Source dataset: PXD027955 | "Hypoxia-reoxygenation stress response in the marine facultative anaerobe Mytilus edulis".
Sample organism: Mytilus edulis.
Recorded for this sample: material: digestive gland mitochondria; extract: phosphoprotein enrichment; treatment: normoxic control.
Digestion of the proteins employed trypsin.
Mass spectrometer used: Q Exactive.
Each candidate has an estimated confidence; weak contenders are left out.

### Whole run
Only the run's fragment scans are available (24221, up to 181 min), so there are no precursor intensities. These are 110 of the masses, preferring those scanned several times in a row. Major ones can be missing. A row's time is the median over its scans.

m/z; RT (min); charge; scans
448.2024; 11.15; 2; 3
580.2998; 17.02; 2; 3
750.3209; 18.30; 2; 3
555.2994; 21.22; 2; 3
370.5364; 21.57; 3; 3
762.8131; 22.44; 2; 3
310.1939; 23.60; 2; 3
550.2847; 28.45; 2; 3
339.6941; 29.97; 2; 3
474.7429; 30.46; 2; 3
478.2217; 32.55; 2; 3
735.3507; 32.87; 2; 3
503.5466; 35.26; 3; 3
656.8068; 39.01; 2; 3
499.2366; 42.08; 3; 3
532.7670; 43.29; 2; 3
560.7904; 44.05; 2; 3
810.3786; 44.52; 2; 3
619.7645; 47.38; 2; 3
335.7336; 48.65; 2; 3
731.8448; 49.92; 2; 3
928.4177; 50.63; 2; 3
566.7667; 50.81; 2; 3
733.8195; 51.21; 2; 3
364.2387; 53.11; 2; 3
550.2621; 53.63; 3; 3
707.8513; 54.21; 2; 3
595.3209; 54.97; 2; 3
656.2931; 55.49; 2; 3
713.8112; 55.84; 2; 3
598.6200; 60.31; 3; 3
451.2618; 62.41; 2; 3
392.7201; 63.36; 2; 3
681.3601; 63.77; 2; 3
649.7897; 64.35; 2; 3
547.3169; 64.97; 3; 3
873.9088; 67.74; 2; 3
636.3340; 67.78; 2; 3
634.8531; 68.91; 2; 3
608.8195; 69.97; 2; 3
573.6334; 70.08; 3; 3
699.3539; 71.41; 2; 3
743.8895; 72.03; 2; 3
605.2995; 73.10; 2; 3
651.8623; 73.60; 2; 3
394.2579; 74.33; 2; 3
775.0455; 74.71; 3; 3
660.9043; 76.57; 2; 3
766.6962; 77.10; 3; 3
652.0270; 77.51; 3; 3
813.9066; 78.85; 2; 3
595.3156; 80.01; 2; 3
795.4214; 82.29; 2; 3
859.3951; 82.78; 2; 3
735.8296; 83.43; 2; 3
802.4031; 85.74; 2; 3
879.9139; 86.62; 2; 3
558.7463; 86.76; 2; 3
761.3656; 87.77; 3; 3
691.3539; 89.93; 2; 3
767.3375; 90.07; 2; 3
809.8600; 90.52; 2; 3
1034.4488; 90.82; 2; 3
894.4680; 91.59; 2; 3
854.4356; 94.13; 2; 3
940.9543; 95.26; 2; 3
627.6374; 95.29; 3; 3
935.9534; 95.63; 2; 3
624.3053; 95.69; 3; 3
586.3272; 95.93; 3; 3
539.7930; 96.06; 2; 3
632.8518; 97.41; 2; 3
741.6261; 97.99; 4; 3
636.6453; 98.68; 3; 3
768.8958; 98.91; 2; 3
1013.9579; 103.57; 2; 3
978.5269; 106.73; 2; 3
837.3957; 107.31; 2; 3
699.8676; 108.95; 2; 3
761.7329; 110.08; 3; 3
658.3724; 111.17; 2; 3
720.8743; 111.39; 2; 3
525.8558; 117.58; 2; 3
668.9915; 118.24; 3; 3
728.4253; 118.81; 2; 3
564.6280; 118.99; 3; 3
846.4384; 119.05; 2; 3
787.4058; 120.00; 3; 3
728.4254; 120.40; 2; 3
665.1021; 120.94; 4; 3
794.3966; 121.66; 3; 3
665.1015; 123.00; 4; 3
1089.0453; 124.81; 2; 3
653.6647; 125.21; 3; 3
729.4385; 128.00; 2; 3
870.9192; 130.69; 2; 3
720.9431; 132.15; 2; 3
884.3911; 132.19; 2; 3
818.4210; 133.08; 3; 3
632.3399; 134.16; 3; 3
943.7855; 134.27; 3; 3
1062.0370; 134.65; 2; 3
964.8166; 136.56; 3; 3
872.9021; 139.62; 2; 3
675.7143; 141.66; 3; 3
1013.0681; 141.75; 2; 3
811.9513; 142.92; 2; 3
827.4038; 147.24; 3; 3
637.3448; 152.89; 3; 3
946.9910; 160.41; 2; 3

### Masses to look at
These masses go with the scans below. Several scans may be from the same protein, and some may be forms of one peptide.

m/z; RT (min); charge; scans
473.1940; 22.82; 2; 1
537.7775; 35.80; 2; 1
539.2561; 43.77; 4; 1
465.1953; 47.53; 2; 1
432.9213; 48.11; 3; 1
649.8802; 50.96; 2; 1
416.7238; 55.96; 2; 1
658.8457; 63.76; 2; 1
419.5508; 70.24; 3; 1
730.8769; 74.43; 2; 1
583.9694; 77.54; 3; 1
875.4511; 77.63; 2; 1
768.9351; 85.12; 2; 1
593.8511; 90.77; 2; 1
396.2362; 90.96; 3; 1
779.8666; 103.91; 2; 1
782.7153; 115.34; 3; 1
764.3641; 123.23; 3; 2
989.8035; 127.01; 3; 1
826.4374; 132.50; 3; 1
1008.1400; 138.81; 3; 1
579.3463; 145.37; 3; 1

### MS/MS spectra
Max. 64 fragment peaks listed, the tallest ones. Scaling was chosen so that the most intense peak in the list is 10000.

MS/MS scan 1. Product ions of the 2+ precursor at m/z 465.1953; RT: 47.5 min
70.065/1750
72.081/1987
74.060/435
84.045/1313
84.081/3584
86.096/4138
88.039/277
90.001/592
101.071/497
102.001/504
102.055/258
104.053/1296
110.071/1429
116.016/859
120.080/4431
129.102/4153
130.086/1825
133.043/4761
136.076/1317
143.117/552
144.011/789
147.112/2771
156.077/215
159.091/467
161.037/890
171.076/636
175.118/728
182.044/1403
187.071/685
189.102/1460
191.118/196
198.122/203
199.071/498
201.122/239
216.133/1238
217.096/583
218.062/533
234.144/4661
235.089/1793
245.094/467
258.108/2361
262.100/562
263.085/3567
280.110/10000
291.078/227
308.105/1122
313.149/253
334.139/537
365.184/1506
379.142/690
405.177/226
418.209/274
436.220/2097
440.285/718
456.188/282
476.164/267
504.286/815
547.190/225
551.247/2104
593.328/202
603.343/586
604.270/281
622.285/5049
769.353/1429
Fragment assignments: immonium K-NH3 (84.08), immonium D (88.04), immonium M (104.05), immonium F (120.08), y1-H2O (129.10), y1-NH3 (130.09), a1 (133.04), y1 (147.11), int AD (187.07), y2-H2O (216.13), y2 (234.14), int ADA (258.11), a2 (280.11), b2 (308.11), int FAD (334.14), y3 (365.18), b3 (379.14), int FADA (405.18), y4-H2O (418.21), y4 (436.22), precursor-H2O²⁺ (456.19), b5-H2O (547.19), y5 (551.25), y6-H2O (604.27), y6 (622.29), y7 (769.35)
Putative peptide: C[Carbamidomethyl]FADAMSK
Match confidence: 99%
Alternatives: none
From: NDUFA10 (MEDL_625, A0A8S3PP27)

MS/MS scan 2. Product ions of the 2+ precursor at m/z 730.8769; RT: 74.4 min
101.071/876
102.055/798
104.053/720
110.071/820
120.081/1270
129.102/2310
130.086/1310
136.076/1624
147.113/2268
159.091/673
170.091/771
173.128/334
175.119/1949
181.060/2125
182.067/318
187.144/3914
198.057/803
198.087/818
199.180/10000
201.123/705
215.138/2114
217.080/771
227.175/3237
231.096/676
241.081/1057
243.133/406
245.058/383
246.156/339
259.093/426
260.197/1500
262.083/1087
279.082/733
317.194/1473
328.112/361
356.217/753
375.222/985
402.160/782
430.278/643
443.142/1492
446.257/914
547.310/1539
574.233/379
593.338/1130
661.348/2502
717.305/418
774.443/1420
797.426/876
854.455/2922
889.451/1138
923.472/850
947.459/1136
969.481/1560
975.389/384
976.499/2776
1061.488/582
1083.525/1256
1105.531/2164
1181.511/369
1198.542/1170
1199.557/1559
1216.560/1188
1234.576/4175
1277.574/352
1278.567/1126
Fragment assignments: immonium E (102.06), y1-H2O (129.10), y1-NH3 (130.09), y1 (147.11), a2 (199.18), int IE-CO (215.14), int ES (217.08), b2 (227.18), int EE-CO (231.10), int EE-H2O (241.08), int IE (243.13), int EE (259.09), y2 (260.20), b3 (356.22), y3 (375.22), int NTAD (402.16), y4 (446.26), y5 (547.31), y6 (661.35), y7 (774.44), y8 (889.45), y9 (976.50), y10 (1105.53), y11-H2O (1216.56), y11 (1234.58)
Putative peptide: LIEESDINTADIK
Match confidence: 99%
Alternatives: none
From: SPTA (MEDL_68691, A0A8S3VPY6)

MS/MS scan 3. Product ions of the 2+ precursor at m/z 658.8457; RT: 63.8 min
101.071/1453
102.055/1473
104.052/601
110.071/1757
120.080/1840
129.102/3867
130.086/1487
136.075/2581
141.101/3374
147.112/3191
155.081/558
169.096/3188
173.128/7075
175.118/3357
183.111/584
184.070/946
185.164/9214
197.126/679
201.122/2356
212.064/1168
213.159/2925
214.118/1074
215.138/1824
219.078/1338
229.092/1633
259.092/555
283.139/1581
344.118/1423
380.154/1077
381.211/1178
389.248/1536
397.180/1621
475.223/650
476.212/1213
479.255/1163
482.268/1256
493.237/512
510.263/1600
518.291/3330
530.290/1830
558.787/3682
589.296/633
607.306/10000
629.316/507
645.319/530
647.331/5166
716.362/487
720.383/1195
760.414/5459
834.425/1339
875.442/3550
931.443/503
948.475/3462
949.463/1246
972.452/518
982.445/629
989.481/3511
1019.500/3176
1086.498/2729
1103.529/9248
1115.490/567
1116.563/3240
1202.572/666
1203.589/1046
Fragment assignments: immonium E (102.06), immonium F (120.08), y1-H2O (129.10), y1-NH3 (130.09), y1 (147.11), a2 (173.13), b2-H2O (183.11), b2 (201.12), int PAN (283.14), y3 (381.21), int PANN (397.18), int PANNL (510.26), y10²⁺ (558.79), y5-H2O (589.30), y5 (607.31), y6 (720.38), y7 (834.43), y8-NH3 (931.44), y8 (948.48), y10 (1116.56)
Putative peptide: TVPANNLPESFK
Match confidence: 99%
Alternatives: none
From: CLIC2 (MEDL_67841, A0A8S3VMX2)

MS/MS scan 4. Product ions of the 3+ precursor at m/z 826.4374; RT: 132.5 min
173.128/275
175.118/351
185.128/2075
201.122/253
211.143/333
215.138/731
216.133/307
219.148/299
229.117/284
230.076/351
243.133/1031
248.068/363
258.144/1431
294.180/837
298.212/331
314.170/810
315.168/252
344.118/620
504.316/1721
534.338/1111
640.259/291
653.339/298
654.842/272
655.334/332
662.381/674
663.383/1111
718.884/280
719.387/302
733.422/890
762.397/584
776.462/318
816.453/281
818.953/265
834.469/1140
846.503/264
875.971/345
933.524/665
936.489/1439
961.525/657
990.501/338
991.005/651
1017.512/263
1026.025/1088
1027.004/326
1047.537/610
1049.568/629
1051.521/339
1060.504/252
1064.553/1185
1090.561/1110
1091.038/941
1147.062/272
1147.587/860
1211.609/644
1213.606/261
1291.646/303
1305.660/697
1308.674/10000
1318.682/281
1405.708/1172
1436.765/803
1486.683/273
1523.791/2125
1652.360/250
Fragment assignments: int IS-CO (173.13), y1 (175.12), b2 (185.13), int IS (201.12), int LE-CO (215.14), int SK (216.13), int ND (230.08), int LE (243.13), b3 (298.21), int ALE (314.17), int NIS (315.17), int NDN (344.12), y4 (534.34), y10²⁺ (654.84), y5 (663.38), y11²⁺ (718.88), y11²⁺ 13C (719.39), y12²⁺ (762.40), y6 (776.46), y13²⁺ (818.95), y14²⁺ (875.97), y7 (936.49), y16²⁺ (990.50), y16²⁺ 13C (991.01), y17-NH3²⁺ (1017.51), y17²⁺ (1026.03), y8-NH3 (1047.54), y8 (1064.55), y18²⁺ (1090.56), y9 (1211.61), y10-NH3 (1291.65), y10 (1308.67), y11 (1436.77), y12 (1523.79)
Putative peptide: LALEANDNISKPFQC[Carbamidomethyl]LEFLVR
Match confidence: 99%
Alternatives: none
From: ATL (MEDL_2902, A0A8S3PUR0)

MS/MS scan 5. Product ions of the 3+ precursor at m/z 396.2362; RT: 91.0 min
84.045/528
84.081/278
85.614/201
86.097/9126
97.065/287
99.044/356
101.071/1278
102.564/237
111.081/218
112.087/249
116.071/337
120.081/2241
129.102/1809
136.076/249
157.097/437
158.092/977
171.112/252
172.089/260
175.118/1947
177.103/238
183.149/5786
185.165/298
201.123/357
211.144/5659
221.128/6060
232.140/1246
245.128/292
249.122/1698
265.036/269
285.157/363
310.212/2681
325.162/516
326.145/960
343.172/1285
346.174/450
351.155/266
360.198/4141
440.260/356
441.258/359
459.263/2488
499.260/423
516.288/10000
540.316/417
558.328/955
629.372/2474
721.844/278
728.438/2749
Fragment assignments: immonium Q-NH3 (84.05), immonium L/I (86.10), immonium Q (101.07), immonium R-NH3 (112.09), immonium F (120.08), int GV-CO (129.10), int GV (157.10), y1-NH3 (158.09), int IG (171.11), y3-NH3²⁺ (172.09), y1 (175.12), int PI-CO (183.15), int PI (211.14), a2 (221.13), y2 (232.14), int FP (245.13), b2 (249.12), int GVQ (285.16), int PIV (310.21), y3-NH3 (343.17), b3 (346.17), y3 (360.20), y4-H2O (441.26), b4 (459.26), y5-NH3 (499.26), y5 (516.29), b5-H2O (540.32), b5 (558.33), y6 (629.37), b7 (728.44)
Putative peptide: TFPIVIGVQGR
Match confidence: 99%
Alternatives: none
From: CLIC2 (MEDL_67841, A0A8S3VMX2)

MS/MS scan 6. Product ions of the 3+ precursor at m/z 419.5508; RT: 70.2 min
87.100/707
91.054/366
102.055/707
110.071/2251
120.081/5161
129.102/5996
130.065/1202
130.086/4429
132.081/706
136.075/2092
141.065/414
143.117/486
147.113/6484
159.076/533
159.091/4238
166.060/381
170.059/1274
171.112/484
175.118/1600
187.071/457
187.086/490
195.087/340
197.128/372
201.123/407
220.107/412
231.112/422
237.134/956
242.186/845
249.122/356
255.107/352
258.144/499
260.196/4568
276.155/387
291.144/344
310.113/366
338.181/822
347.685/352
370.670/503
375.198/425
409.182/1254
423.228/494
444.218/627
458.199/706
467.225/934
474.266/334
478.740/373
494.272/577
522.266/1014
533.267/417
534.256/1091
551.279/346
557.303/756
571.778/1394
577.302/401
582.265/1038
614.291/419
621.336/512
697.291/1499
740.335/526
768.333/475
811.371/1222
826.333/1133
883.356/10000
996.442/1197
Fragment assignments: immonium E (102.06), immonium F (120.08), y1-H2O (129.10), y1-NH3 (130.09), immonium Y (136.08), a2 (143.12), y1 (147.11), b2 (171.11), y2-H2O (242.19), y2 (260.20), int GEDR (458.20), y7²⁺ (478.74), y8-H2O²⁺ (534.26), y9²⁺ (571.78), int DRFY (582.27), b8 (996.44)
Putative peptide: LGEDRFYDLK at M+1
Match confidence: 99%
Alternatives: none
From: NDUFA10 (MEDL_625, A0A8S3PP27)

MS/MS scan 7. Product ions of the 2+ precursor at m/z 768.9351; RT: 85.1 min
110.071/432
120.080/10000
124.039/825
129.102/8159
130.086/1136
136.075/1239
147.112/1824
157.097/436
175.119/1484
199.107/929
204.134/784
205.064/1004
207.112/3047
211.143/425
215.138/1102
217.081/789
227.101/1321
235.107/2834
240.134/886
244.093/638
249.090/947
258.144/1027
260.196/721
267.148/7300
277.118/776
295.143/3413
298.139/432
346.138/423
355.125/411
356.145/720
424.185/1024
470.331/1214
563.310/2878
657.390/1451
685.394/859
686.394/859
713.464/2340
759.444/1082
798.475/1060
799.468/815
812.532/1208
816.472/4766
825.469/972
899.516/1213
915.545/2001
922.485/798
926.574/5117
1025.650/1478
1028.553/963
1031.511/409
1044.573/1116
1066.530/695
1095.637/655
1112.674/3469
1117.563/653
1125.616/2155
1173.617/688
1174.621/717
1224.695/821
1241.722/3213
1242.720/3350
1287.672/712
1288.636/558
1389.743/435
Fragment assignments: immonium F (120.08), y1-H2O (129.10), y1-NH3 (130.09), y1 (147.11), int PL (211.14), int ES (217.08), y2 (260.20), a2 (267.15), int FE (277.12), b2 (295.14), b3 (424.19), y4 (470.33), y6 (713.46), y7 (812.53), y8 (926.57), y9 (1025.65), b9 (1066.53), y10 (1112.67), y11-NH3 (1224.70), y11 (1241.72), y11 13C (1242.72), b12 (1389.74)
Putative peptide: FFESVNVSRPLLK at M+1
Match confidence: 99%
Alternatives: none
From: CLIC2 (MEDL_67841, A0A8S3VMX2)

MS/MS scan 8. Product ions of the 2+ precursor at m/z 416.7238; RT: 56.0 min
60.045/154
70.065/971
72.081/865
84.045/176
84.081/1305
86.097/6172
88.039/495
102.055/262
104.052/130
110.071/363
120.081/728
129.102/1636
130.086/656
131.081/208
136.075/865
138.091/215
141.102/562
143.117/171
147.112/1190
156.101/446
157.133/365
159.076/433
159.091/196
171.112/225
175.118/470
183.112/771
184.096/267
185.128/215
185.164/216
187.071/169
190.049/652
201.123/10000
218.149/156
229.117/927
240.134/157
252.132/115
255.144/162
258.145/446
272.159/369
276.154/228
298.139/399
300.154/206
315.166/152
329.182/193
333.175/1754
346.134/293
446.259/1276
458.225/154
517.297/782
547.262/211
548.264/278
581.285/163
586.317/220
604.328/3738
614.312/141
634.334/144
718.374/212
Fragment assignments: immonium S (60.05), immonium E-H2O (84.05), immonium K-NH3 (84.08), immonium L/I (86.10), a1 (88.04), immonium E (102.06), y1-H2O (129.10), y1-NH3 (130.09), int SA-CO (131.08), int LG-CO (143.12), y1 (147.11), int AL-CO (157.13), int SA (159.08), int LG (171.11), int AL (185.13), int GE (187.07), a2 (201.12), b2 (229.12), y2-H2O (258.15), int LSA (272.16), y2 (276.15), b3-H2O (298.14), int LGE (300.15), y3-H2O (315.17), int SALG (329.18), y3 (333.18), y4 (446.26), y5 (517.30), y6-H2O (586.32), y6 (604.33)
Putative peptide: DLSALGEK
Match confidence: 99%
Alternatives: none
From: SPTA (MEDL_68691, A0A8S3VPY6)

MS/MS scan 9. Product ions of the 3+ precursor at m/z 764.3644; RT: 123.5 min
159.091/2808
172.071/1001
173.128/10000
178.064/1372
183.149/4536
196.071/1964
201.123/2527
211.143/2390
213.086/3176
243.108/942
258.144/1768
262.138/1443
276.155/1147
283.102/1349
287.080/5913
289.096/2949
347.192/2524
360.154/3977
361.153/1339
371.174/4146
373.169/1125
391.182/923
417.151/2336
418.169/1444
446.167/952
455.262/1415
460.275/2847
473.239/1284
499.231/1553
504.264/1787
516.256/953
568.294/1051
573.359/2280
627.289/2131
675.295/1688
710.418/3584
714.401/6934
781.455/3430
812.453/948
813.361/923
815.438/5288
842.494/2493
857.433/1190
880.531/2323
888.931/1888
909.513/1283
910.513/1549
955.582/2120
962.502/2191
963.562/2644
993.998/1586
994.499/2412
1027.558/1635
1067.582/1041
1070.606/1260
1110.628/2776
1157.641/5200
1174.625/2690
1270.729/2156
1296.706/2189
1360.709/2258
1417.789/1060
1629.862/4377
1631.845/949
Fragment assignments: immonium W (159.09), y2-H2O (258.14), y2 (276.16), b3-H2O (287.08), y3 (347.19), int C[Carbamidomethyl]PI (371.17), int C[Carbamidomethyl]QQ (417.15), y4 (460.28), int PIC[Carbamidomethyl]Q (499.23), y5 (573.36), int PIC[Carbamidomethyl]QQ (627.29), y6 (710.42), y7 (781.46), y8 (880.53), y14²⁺ (888.93), y9-CH4SO (963.56), y16²⁺ (994.00), y16²⁺ 13C (994.50), y9 (1027.56), y10-CH4SO (1110.63), y10 (1174.63), y11-CH4SO (1296.71), y11 (1360.71)
Putative peptide: GSC[Carbamidomethyl]PIC[Carbamidomethyl]QQWFM[Oxidation]VAHLLAEK
Match confidence: 99%
Alternatives: none
From: CLIC2 (MEDL_67841, A0A8S3VMX2)
Further peaks fit a co-eluting peptide: TVGNAGYPDFISDIKPIIEDK/3 at m/z 764.73, with b2 (201.12), y2 (262.14), y3 (391.18), y4 (504.26), y6 (714.40), y7 (842.49), y8 (955.58), y9 (1070.61), y10 (1157.64), y11 (1270.73), y12 (1417.79), y14 (1629.86)

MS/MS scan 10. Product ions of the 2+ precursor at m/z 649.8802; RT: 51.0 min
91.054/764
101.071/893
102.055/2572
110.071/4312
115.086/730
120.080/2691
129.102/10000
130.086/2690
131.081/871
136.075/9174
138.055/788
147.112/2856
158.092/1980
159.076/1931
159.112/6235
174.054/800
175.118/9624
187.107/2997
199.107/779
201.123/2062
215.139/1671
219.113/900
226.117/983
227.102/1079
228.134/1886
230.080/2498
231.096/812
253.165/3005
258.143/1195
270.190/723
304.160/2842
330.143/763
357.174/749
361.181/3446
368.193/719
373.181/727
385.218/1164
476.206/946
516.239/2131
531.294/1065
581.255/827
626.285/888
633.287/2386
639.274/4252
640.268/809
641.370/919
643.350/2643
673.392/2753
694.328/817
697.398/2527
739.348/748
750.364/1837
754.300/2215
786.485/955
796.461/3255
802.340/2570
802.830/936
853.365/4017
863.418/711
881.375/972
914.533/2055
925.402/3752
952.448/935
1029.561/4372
Fragment assignments: immonium Q (101.07), y1-NH3 (158.09), y1 (175.12), b2-NH3 (253.17), b2 (270.19), int DQI (357.17), b3-NH3 (368.19), y3-NH3 (373.18), b3 (385.22), precursor-NH3²⁺ (641.37), y6 (673.39), b6 (697.40), y7 (786.49), b7 (796.46), y8 (914.53), y9 (1029.56)
Putative peptide: IRDQIAVLNTR
Match confidence: 99%
Alternatives: none
From: SPTA (MEDL_68691, A0A8S3VPY6)

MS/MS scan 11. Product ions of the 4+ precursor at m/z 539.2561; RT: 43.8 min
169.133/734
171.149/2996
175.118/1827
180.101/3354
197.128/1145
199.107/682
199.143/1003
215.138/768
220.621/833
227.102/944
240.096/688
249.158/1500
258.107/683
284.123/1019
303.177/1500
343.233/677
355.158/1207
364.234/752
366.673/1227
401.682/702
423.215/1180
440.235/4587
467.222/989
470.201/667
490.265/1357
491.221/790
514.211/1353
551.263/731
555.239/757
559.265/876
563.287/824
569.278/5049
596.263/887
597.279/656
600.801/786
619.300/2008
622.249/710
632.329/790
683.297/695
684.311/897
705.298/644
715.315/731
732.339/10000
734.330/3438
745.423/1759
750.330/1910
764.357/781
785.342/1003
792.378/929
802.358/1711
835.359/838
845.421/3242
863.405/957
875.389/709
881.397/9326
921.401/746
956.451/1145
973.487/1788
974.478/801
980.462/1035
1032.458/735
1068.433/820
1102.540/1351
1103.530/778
Fragment assignments: y1 (175.12), b2-CH4SO (197.13), y3²⁺ (220.62), y2 (303.18), int PEQ (355.16), y5²⁺ (366.67), y6²⁺ (423.22), y3 (440.24), b8²⁺ (491.22), y4-H2O (551.26), int PEQAE (555.24), b5-CH4SO (563.29), y4 (569.28), int PEQAEQ (683.30), y5-NH3 (715.32), y5 (732.34), y12²⁺ (764.36), y6 (845.42), y7-NH3 (956.45), y7 (973.49)
Putative peptide: LM[Oxidation]QTHPEQAEQIYEHQR
Match confidence: 99%
Alternatives: none
From: SPTA (MEDL_68691, A0A8S3VPY6)

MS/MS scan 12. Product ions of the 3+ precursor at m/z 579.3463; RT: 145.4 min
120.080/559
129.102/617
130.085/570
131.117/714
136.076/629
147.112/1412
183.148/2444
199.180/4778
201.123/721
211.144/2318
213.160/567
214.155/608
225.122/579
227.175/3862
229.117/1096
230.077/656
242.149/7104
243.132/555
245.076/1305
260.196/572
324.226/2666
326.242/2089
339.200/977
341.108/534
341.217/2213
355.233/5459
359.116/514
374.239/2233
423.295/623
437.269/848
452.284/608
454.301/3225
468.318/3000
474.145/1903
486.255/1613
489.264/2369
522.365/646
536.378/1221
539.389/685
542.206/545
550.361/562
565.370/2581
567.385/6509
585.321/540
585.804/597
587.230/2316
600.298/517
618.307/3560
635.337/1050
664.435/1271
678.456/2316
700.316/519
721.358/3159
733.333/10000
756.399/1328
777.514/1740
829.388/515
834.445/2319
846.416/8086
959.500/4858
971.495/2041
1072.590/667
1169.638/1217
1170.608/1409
Fragment assignments: y1-H2O (129.10), y1-NH3 (130.09), y1 (147.11), int PL-CO (183.15), int IL-CO (199.18), int LD-CO (201.12), int PL (211.14), int LV (213.16), a2 (214.16), b2-NH3 (225.12), int IL (227.18), int LD (229.12), int DN (230.08), b2 (242.15), int DE (245.08), y2 (260.20), int PLL (324.23), int ILV (326.24), int EDN-H2O (341.11), b3 (355.23), int EDN (359.12), y3 (374.24), int ILVP (423.30), int QILV (454.30), b4 (468.32), int DEDN (474.15), y4 (489.26), a5 (539.39), b5-NH3 (550.36), b5 (567.39), y10²⁺ (585.32), y5-H2O (600.30), y5 (618.31), b6 (664.44), y6 (733.33), b7 (777.51), y7-NH3 (829.39), y7 (846.42), y8 (959.50), y9 (1072.59), y10 (1169.64)
Putative peptide: LQILVPLLLDEDNLK
Match confidence: 99%
Alternatives: none
From: ATL (MEDL_2902, A0A8S3PUR0)

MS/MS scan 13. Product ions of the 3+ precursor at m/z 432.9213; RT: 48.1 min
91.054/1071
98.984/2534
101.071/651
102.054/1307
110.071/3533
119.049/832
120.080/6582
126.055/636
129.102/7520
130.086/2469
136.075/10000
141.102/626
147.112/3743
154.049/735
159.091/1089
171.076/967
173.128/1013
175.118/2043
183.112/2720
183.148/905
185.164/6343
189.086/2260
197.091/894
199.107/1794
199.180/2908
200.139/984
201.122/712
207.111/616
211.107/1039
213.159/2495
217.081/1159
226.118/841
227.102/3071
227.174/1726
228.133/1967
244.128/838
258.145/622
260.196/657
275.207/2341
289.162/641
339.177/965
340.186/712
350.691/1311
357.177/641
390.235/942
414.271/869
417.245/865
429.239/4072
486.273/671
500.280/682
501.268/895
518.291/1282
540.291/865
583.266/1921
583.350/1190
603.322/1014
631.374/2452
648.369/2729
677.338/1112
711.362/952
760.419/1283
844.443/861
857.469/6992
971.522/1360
Fragment assignments: immonium Q (101.07), immonium E (102.05), y1-H2O (129.10), y1-NH3 (130.09), y1 (147.11), a2 (185.16), b2 (213.16), y2 (275.21), int PEI (340.19), int IQD (357.18), y3 (390.24), y7²⁺ (429.24), y4-H2O (500.28), y4-NH3 (501.27), y4 (518.29), int PEIQD (583.27), y5 (631.37), b6-H2O (648.37), int PEIQDK (711.36), y6 (760.42), y7 (857.47)
Putative peptide: VLLNPEIQDKK
Match confidence: 99%
Alternatives: none
From: ATL (MEDL_2902, A0A8S3PUR0)

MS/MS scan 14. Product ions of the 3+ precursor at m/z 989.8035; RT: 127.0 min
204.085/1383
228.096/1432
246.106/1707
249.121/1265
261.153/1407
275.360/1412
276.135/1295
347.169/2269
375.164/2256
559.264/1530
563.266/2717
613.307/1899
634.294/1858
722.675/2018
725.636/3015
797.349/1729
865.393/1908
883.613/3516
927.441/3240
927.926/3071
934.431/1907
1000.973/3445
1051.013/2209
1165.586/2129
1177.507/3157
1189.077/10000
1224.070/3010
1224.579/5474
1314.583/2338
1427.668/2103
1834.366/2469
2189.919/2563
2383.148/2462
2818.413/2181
Fragment assignments: b3-H2O (228.10), b3 (246.11), int FQA (347.17), b4-H2O (375.16), y5 (563.27), y6 (634.29), y16²⁺ (927.44), y8 (934.43), y17²⁺ (1000.97), y10 (1177.51), y21²⁺ (1224.07), y21²⁺ 13C (1224.58), y11 (1314.58), b13 (1427.67)
Putative peptide: SGTFQAFEVFGQQLLHNEHYASDDVK
Match confidence: 90%
Alternatives: none
From: SPTA (MEDL_68691, A0A8S3VPY6)

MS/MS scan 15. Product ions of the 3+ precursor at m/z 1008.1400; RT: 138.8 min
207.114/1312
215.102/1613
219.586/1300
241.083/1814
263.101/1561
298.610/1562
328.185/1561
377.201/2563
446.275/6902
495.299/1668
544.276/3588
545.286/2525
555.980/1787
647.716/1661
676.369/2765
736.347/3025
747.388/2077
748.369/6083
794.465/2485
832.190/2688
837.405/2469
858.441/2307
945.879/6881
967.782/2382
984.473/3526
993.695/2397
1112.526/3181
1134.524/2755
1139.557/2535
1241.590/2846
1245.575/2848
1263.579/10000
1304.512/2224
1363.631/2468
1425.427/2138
Fragment assignments: y3 (377.20), y5 (676.37), b6 (736.35), b7 (837.41), y7-H2O (858.44), b8 (984.47), b9 (1112.53), y9 (1134.52), y10-H2O (1245.58), y10 (1263.58)
Putative peptide: KLDESYTFQQFSANVEEEEAWITEK at M+1
Match confidence: 85%
Alternatives: none
From: SPTA (MEDL_68691, A0A8S3VPY6)

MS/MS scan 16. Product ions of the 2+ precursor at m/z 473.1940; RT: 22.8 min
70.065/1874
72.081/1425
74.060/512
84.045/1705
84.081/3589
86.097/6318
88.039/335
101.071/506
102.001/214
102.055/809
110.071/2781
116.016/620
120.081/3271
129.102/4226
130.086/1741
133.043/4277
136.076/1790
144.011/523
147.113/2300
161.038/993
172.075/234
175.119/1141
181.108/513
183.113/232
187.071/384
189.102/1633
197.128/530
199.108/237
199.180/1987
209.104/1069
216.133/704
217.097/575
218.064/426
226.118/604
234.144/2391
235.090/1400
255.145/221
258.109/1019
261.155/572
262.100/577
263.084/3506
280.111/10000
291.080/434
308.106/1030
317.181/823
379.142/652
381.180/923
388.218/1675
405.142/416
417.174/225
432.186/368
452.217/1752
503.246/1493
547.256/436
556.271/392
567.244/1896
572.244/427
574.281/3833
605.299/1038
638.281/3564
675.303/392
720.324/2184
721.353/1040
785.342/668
Relative to scan 1, this peptide measures about 16.00 Da heavier. The peaks in common include that scan's b2, b3, y1 and y2. Shifted by that mass: scan 1's y3 to 381.18, y4 to 452.22, y5 to 567.24, y6 to 638.28, y7 to 785.34.
Fragment assignments: immonium K-NH3 (84.08), immonium D (88.04), immonium F (120.08), y1-H2O (129.10), y1-NH3 (130.09), a1 (133.04), y1 (147.11), y2-H2O (216.13), y2 (234.14), int ADA (258.11), a2 (280.11), b2 (308.11), y3-CH4SO (317.18), b3 (379.14), y3 (381.18), y4-CH4SO (388.22), int ADAM[Oxidation] (405.14), y4 (452.22), y5-CH4SO (503.25), y5 (567.24), y6-CH4SO (574.28), y6 (638.28), y7-CH4SO (721.35), y7 (785.34)
Putative peptide: C[Carbamidomethyl]FADAM[Oxidation]SK
Match confidence: 99%
Alternatives: none
From: NDUFA10 (MEDL_625, A0A8S3PP27)

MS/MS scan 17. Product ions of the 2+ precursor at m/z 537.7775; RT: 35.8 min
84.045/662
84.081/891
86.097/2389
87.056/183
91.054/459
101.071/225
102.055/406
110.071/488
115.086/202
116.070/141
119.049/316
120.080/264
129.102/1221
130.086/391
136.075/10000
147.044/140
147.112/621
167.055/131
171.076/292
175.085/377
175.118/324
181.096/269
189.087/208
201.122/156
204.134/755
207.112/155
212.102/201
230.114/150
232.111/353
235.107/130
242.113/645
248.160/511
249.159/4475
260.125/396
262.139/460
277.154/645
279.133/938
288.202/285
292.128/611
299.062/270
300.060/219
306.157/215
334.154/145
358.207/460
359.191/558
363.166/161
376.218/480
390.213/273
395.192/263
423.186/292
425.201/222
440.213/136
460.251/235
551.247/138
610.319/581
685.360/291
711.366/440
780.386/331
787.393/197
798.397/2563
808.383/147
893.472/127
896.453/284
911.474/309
Fragment assignments: immonium Q-NH3 (84.05), immonium K-NH3 (84.08), immonium L/I (86.10), immonium Q (101.07), y1-H2O (129.10), y1-NH3 (130.09), immonium Y (136.08), y1 (147.11), int ST-H2O (171.08), int ST (189.09), int LS (201.12), int AY-CO (207.11), int QT-H2O (212.10), int QT (230.11), int AY (235.11), int STA-H2O (242.11), y2 (248.16), a2 (249.16), int STA (260.13), b2 (277.15), int YQ (292.13), y3-H2O (358.21), y3-NH3 (359.19), int AYQ (363.17), y3 (376.22), int STAY (423.19), y5 (610.32), y6 (711.37), y7-H2O (780.39), y7 (798.40), y8-H2O (893.47), y8 (911.47)
Putative peptide: YLSTAYQTK
Match confidence: 99%
Alternatives: none
From: CLIC2 (MEDL_67841, A0A8S3VMX2)

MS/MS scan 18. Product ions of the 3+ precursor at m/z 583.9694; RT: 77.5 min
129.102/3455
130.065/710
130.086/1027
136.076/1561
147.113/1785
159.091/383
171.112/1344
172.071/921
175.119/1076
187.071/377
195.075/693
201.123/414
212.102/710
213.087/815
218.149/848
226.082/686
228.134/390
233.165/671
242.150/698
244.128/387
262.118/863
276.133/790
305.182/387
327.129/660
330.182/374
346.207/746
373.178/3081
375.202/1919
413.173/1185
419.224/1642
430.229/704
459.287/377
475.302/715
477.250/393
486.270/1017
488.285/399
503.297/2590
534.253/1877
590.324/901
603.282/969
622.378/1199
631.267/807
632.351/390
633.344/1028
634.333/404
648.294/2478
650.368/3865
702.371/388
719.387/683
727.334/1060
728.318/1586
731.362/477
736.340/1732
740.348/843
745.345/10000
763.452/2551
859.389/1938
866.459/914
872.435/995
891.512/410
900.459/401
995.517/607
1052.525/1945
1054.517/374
Fragment assignments: y1-H2O (129.10), y1-NH3 (130.09), y1 (147.11), int NG (172.07), int NP (212.10), int NL (228.13), int LQ (242.15), int FN (262.12), y3 (305.18), int PND (327.13), y7²⁺ (373.18), int FNL (375.20), y4 (419.22), a4 (475.30), b4-NH3 (486.27), int NLFL (488.29), b4 (503.30), y5 (534.25), y6-NH3 (631.27), b5-H2O (632.35), b5-NH3 (633.34), y6 (648.29), b5 (650.37), y7-H2O (727.33), y7-NH3 (728.32), y7 (745.35), b6 (763.45), y8 (859.39), b7 (891.51)
Putative peptide: KFNLFLQNPNDNGTK
Match confidence: 99%
Alternatives: none
From: CLIC2 (MEDL_67841, A0A8S3VMX2)

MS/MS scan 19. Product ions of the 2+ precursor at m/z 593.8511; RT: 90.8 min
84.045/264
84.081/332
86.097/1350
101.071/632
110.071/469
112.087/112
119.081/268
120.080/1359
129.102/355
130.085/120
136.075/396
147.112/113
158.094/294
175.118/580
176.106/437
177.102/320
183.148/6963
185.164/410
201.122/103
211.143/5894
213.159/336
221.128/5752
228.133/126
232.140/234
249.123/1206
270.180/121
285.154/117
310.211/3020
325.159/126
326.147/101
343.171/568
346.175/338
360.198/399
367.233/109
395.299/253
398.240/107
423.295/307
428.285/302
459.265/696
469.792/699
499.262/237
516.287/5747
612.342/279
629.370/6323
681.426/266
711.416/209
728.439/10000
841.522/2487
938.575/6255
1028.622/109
The same neutral mass as scan 5, in a different charge state and at about the same time. Recurring here: scan 5's b2, b3, b7, y1, y2, y3, y5 and y6.
Fragment assignments: immonium Q-NH3 (84.05), immonium L/I (86.10), immonium Q (101.07), immonium R-NH3 (112.09), immonium F (120.08), y1-NH3 (158.09), y1 (175.12), int PI-CO (183.15), int IV-CO (185.16), int PI (211.14), int IV (213.16), a2 (221.13), int VQ (228.13), y2 (232.14), b2 (249.12), int VIG (270.18), int GVQ (285.15), int PIV (310.21), y3-NH3 (343.17), b3 (346.18), y3 (360.20), int IGVQ (398.24), int PIVI (423.30), y9²⁺ (469.79), y5-NH3 (499.26), y5 (516.29), y6-NH3 (612.34), y6 (629.37), y7-NH3 (711.42), b7 (728.44), y8 (841.52), y9 (938.58)
Putative peptide: TFPIVIGVQGR
Match confidence: 99%
Alternatives: none
From: CLIC2 (MEDL_67841, A0A8S3VMX2)

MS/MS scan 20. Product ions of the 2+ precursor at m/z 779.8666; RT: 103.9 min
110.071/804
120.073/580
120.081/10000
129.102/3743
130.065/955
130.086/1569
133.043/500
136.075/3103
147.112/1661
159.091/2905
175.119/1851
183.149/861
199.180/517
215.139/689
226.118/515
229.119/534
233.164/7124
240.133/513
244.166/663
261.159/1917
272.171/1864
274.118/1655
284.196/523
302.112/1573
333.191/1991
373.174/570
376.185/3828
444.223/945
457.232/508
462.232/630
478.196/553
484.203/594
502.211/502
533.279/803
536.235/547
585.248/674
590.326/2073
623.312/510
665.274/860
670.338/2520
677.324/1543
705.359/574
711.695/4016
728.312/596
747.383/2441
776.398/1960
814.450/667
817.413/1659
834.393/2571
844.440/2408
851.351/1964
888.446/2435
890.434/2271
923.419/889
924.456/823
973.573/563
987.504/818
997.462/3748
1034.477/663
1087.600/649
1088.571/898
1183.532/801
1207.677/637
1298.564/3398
Fragment assignments: immonium F (120.08), y1-H2O (129.10), y1-NH3 (130.09), immonium Y (136.08), y1 (147.11), immonium W (159.09), int LD (229.12), a2 (233.16), b2 (261.16), int DW-CO (274.12), int DW (302.11), y2 (333.19), b3 (376.19), y3-H2O (444.22), y3 (462.23), int EDKE (502.21), int YEDK (536.24), y4 (590.33), y5 (705.36), y6 (834.39), y7 (997.46), y8 (1183.53), y9 (1298.56)
Putative peptide: FLDWYEDKEWK
Match confidence: 99%
Alternatives: none
From: NDUFA10 (MEDL_625, A0A8S3PP27)

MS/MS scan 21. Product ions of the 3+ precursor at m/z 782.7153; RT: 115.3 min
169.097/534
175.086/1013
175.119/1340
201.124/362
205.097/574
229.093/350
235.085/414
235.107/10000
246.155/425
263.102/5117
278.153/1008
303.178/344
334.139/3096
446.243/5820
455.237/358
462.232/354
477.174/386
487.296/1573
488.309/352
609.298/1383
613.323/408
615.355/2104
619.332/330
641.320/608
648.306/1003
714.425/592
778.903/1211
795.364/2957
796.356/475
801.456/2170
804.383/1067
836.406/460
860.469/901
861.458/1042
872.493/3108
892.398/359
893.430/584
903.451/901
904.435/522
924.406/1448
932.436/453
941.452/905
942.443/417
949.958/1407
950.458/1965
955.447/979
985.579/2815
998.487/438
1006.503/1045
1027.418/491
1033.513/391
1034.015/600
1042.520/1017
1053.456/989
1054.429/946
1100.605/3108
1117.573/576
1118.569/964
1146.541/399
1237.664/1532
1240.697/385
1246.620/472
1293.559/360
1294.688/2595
Fragment assignments: y1 (175.12), int FG (205.10), int NN (229.09), a2 (235.11), b2 (263.10), y2 (303.18), b3 (334.14), int FALN (446.24), y4 (487.30), y5 (615.36), y11²⁺ (619.33), y6 (714.43), y7 (801.46), y8 (872.49), y17-NH3²⁺ (941.45), y17²⁺ (949.96), y17²⁺ 13C (950.46), y9 (985.58), y18²⁺ (1006.50), y19-NH3²⁺ (1033.51), y19-NH3²⁺ 13C (1034.02), y10 (1100.61), y11 (1237.66), y12 (1294.69)
Putative peptide: DFALNNDNFGHDLASVQALQR at M+1
Match confidence: 50%
Alternatives: DFALNNDN[Deamidated]FGHDLASVQALQR [50%]
The 1 Da shift has two readings: isotope or deamidation.
From: SPTA (MEDL_68691, A0A8S3VPY6)

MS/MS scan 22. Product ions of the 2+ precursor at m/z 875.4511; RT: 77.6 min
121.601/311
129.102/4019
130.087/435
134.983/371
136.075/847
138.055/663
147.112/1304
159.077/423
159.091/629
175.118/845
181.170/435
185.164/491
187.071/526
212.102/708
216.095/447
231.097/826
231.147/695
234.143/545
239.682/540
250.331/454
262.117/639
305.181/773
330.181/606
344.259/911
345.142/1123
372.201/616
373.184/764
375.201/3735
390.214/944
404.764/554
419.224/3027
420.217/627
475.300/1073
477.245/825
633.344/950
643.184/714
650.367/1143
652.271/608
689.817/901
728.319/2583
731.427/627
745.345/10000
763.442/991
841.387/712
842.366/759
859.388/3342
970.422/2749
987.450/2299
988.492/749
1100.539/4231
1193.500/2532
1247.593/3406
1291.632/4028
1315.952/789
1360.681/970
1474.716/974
The same neutral mass as scan 18, in a different charge state and at about the same time. Shared peaks include that scan's b5, b6, y1, y3, y4, y7, y7²⁺ and y8.
Fragment assignments: y1-H2O (129.10), y1-NH3 (130.09), y1 (147.11), int GT (159.08), int NP (212.10), int FN (262.12), y3 (305.18), b3-H2O (372.20), y7²⁺ (373.18), int FNL (375.20), b3 (390.21), y4 (419.22), b5-NH3 (633.34), b5 (650.37), y7-NH3 (728.32), y7 (745.35), b6 (763.44), y8-H2O (841.39), y8-NH3 (842.37), y8 (859.39), y9-NH3 (970.42), y9 (987.45), y10 (1100.54), y11 (1247.59), y12 (1360.68), y13 (1474.72)
Putative peptide: KFNLFLQNPNDNGTK
Match confidence: 99%
Alternatives: none
From: CLIC2 (MEDL_67841, A0A8S3VMX2)

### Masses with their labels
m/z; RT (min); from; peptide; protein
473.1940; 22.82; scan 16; C[Carbamidomethyl]FADAM[Oxidation]SK; NDUFA10 (A0A8S3PP27)
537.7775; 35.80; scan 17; YLSTAYQTK; CLIC2 (A0A8S3VMX2)
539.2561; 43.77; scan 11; LM[Oxidation]QTHPEQAEQIYEHQR; SPTA (A0A8S3VPY6)
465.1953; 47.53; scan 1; C[Carbamidomethyl]FADAMSK; NDUFA10 (A0A8S3PP27)
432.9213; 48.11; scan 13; VLLNPEIQDKK; ATL (A0A8S3PUR0)
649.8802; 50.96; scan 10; IRDQIAVLNTR; SPTA (A0A8S3VPY6)
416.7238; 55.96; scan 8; DLSALGEK; SPTA (A0A8S3VPY6)
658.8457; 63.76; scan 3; TVPANNLPESFK; CLIC2 (A0A8S3VMX2)
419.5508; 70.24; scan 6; LGEDRFYDLK at M+1; NDUFA10 (A0A8S3PP27)
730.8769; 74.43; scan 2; LIEESDINTADIK; SPTA (A0A8S3VPY6)
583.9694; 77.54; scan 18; KFNLFLQNPNDNGTK; CLIC2 (A0A8S3VMX2)
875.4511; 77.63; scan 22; KFNLFLQNPNDNGTK; CLIC2 (A0A8S3VMX2)
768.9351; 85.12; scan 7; FFESVNVSRPLLK at M+1; CLIC2 (A0A8S3VMX2)
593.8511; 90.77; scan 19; TFPIVIGVQGR; CLIC2 (A0A8S3VMX2)
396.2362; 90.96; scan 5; TFPIVIGVQGR; CLIC2 (A0A8S3VMX2)
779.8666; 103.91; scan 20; FLDWYEDKEWK; NDUFA10 (A0A8S3PP27)
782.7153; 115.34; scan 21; DFALNNDNFGHDLASVQALQR at M+1 (uncertain); SPTA (A0A8S3VPY6)
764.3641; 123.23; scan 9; GSC[Carbamidomethyl]PIC[Carbamidomethyl]QQWFM[Oxidation]VAHLLAEK; CLIC2 (A0A8S3VMX2)
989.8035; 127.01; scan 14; SGTFQAFEVFGQQLLHNEHYASDDVK; SPTA (A0A8S3VPY6)
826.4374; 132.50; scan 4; LALEANDNISKPFQC[Carbamidomethyl]LEFLVR; ATL (A0A8S3PUR0)
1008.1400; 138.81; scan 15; KLDESYTFQQFSANVEEEEAWITEK at M+1; SPTA (A0A8S3VPY6)
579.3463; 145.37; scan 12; LQILVPLLLDEDNLK; ATL (A0A8S3PUR0)

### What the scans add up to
- Scans 1, 6, 16 and 20: 3 peptides of NDUFA10 (MEDL_625, A0A8S3PP27). These scans cover residues 133-142, 196-203 and 319-329 of its 336 residues.
- Scans 2, 8, 10, 11, 14, 15 and 21: 7 peptides of SPTA (MEDL_68691, A0A8S3VPY6). These scans cover residues 1188-1198, 1237-1257, 1265-1272, 1283-1299, 1361-1386, 1715-1727 and 1750-1774 of its 1793 residues.
- Scans 3, 5, 7, 9, 17, 18, 19 and 22: 6 peptides of CLIC2 (MEDL_67841, A0A8S3VMX2). These scans cover residues 33-51, 60-71, 78-88, 109-121, 140-154 and 215-223 of its 278 residues.
- Scans 4, 12 and 13: 3 peptides of ATL (MEDL_2902, A0A8S3PUR0). These scans cover residues 41-51, 184-204 and 284-298 of its 508 residues.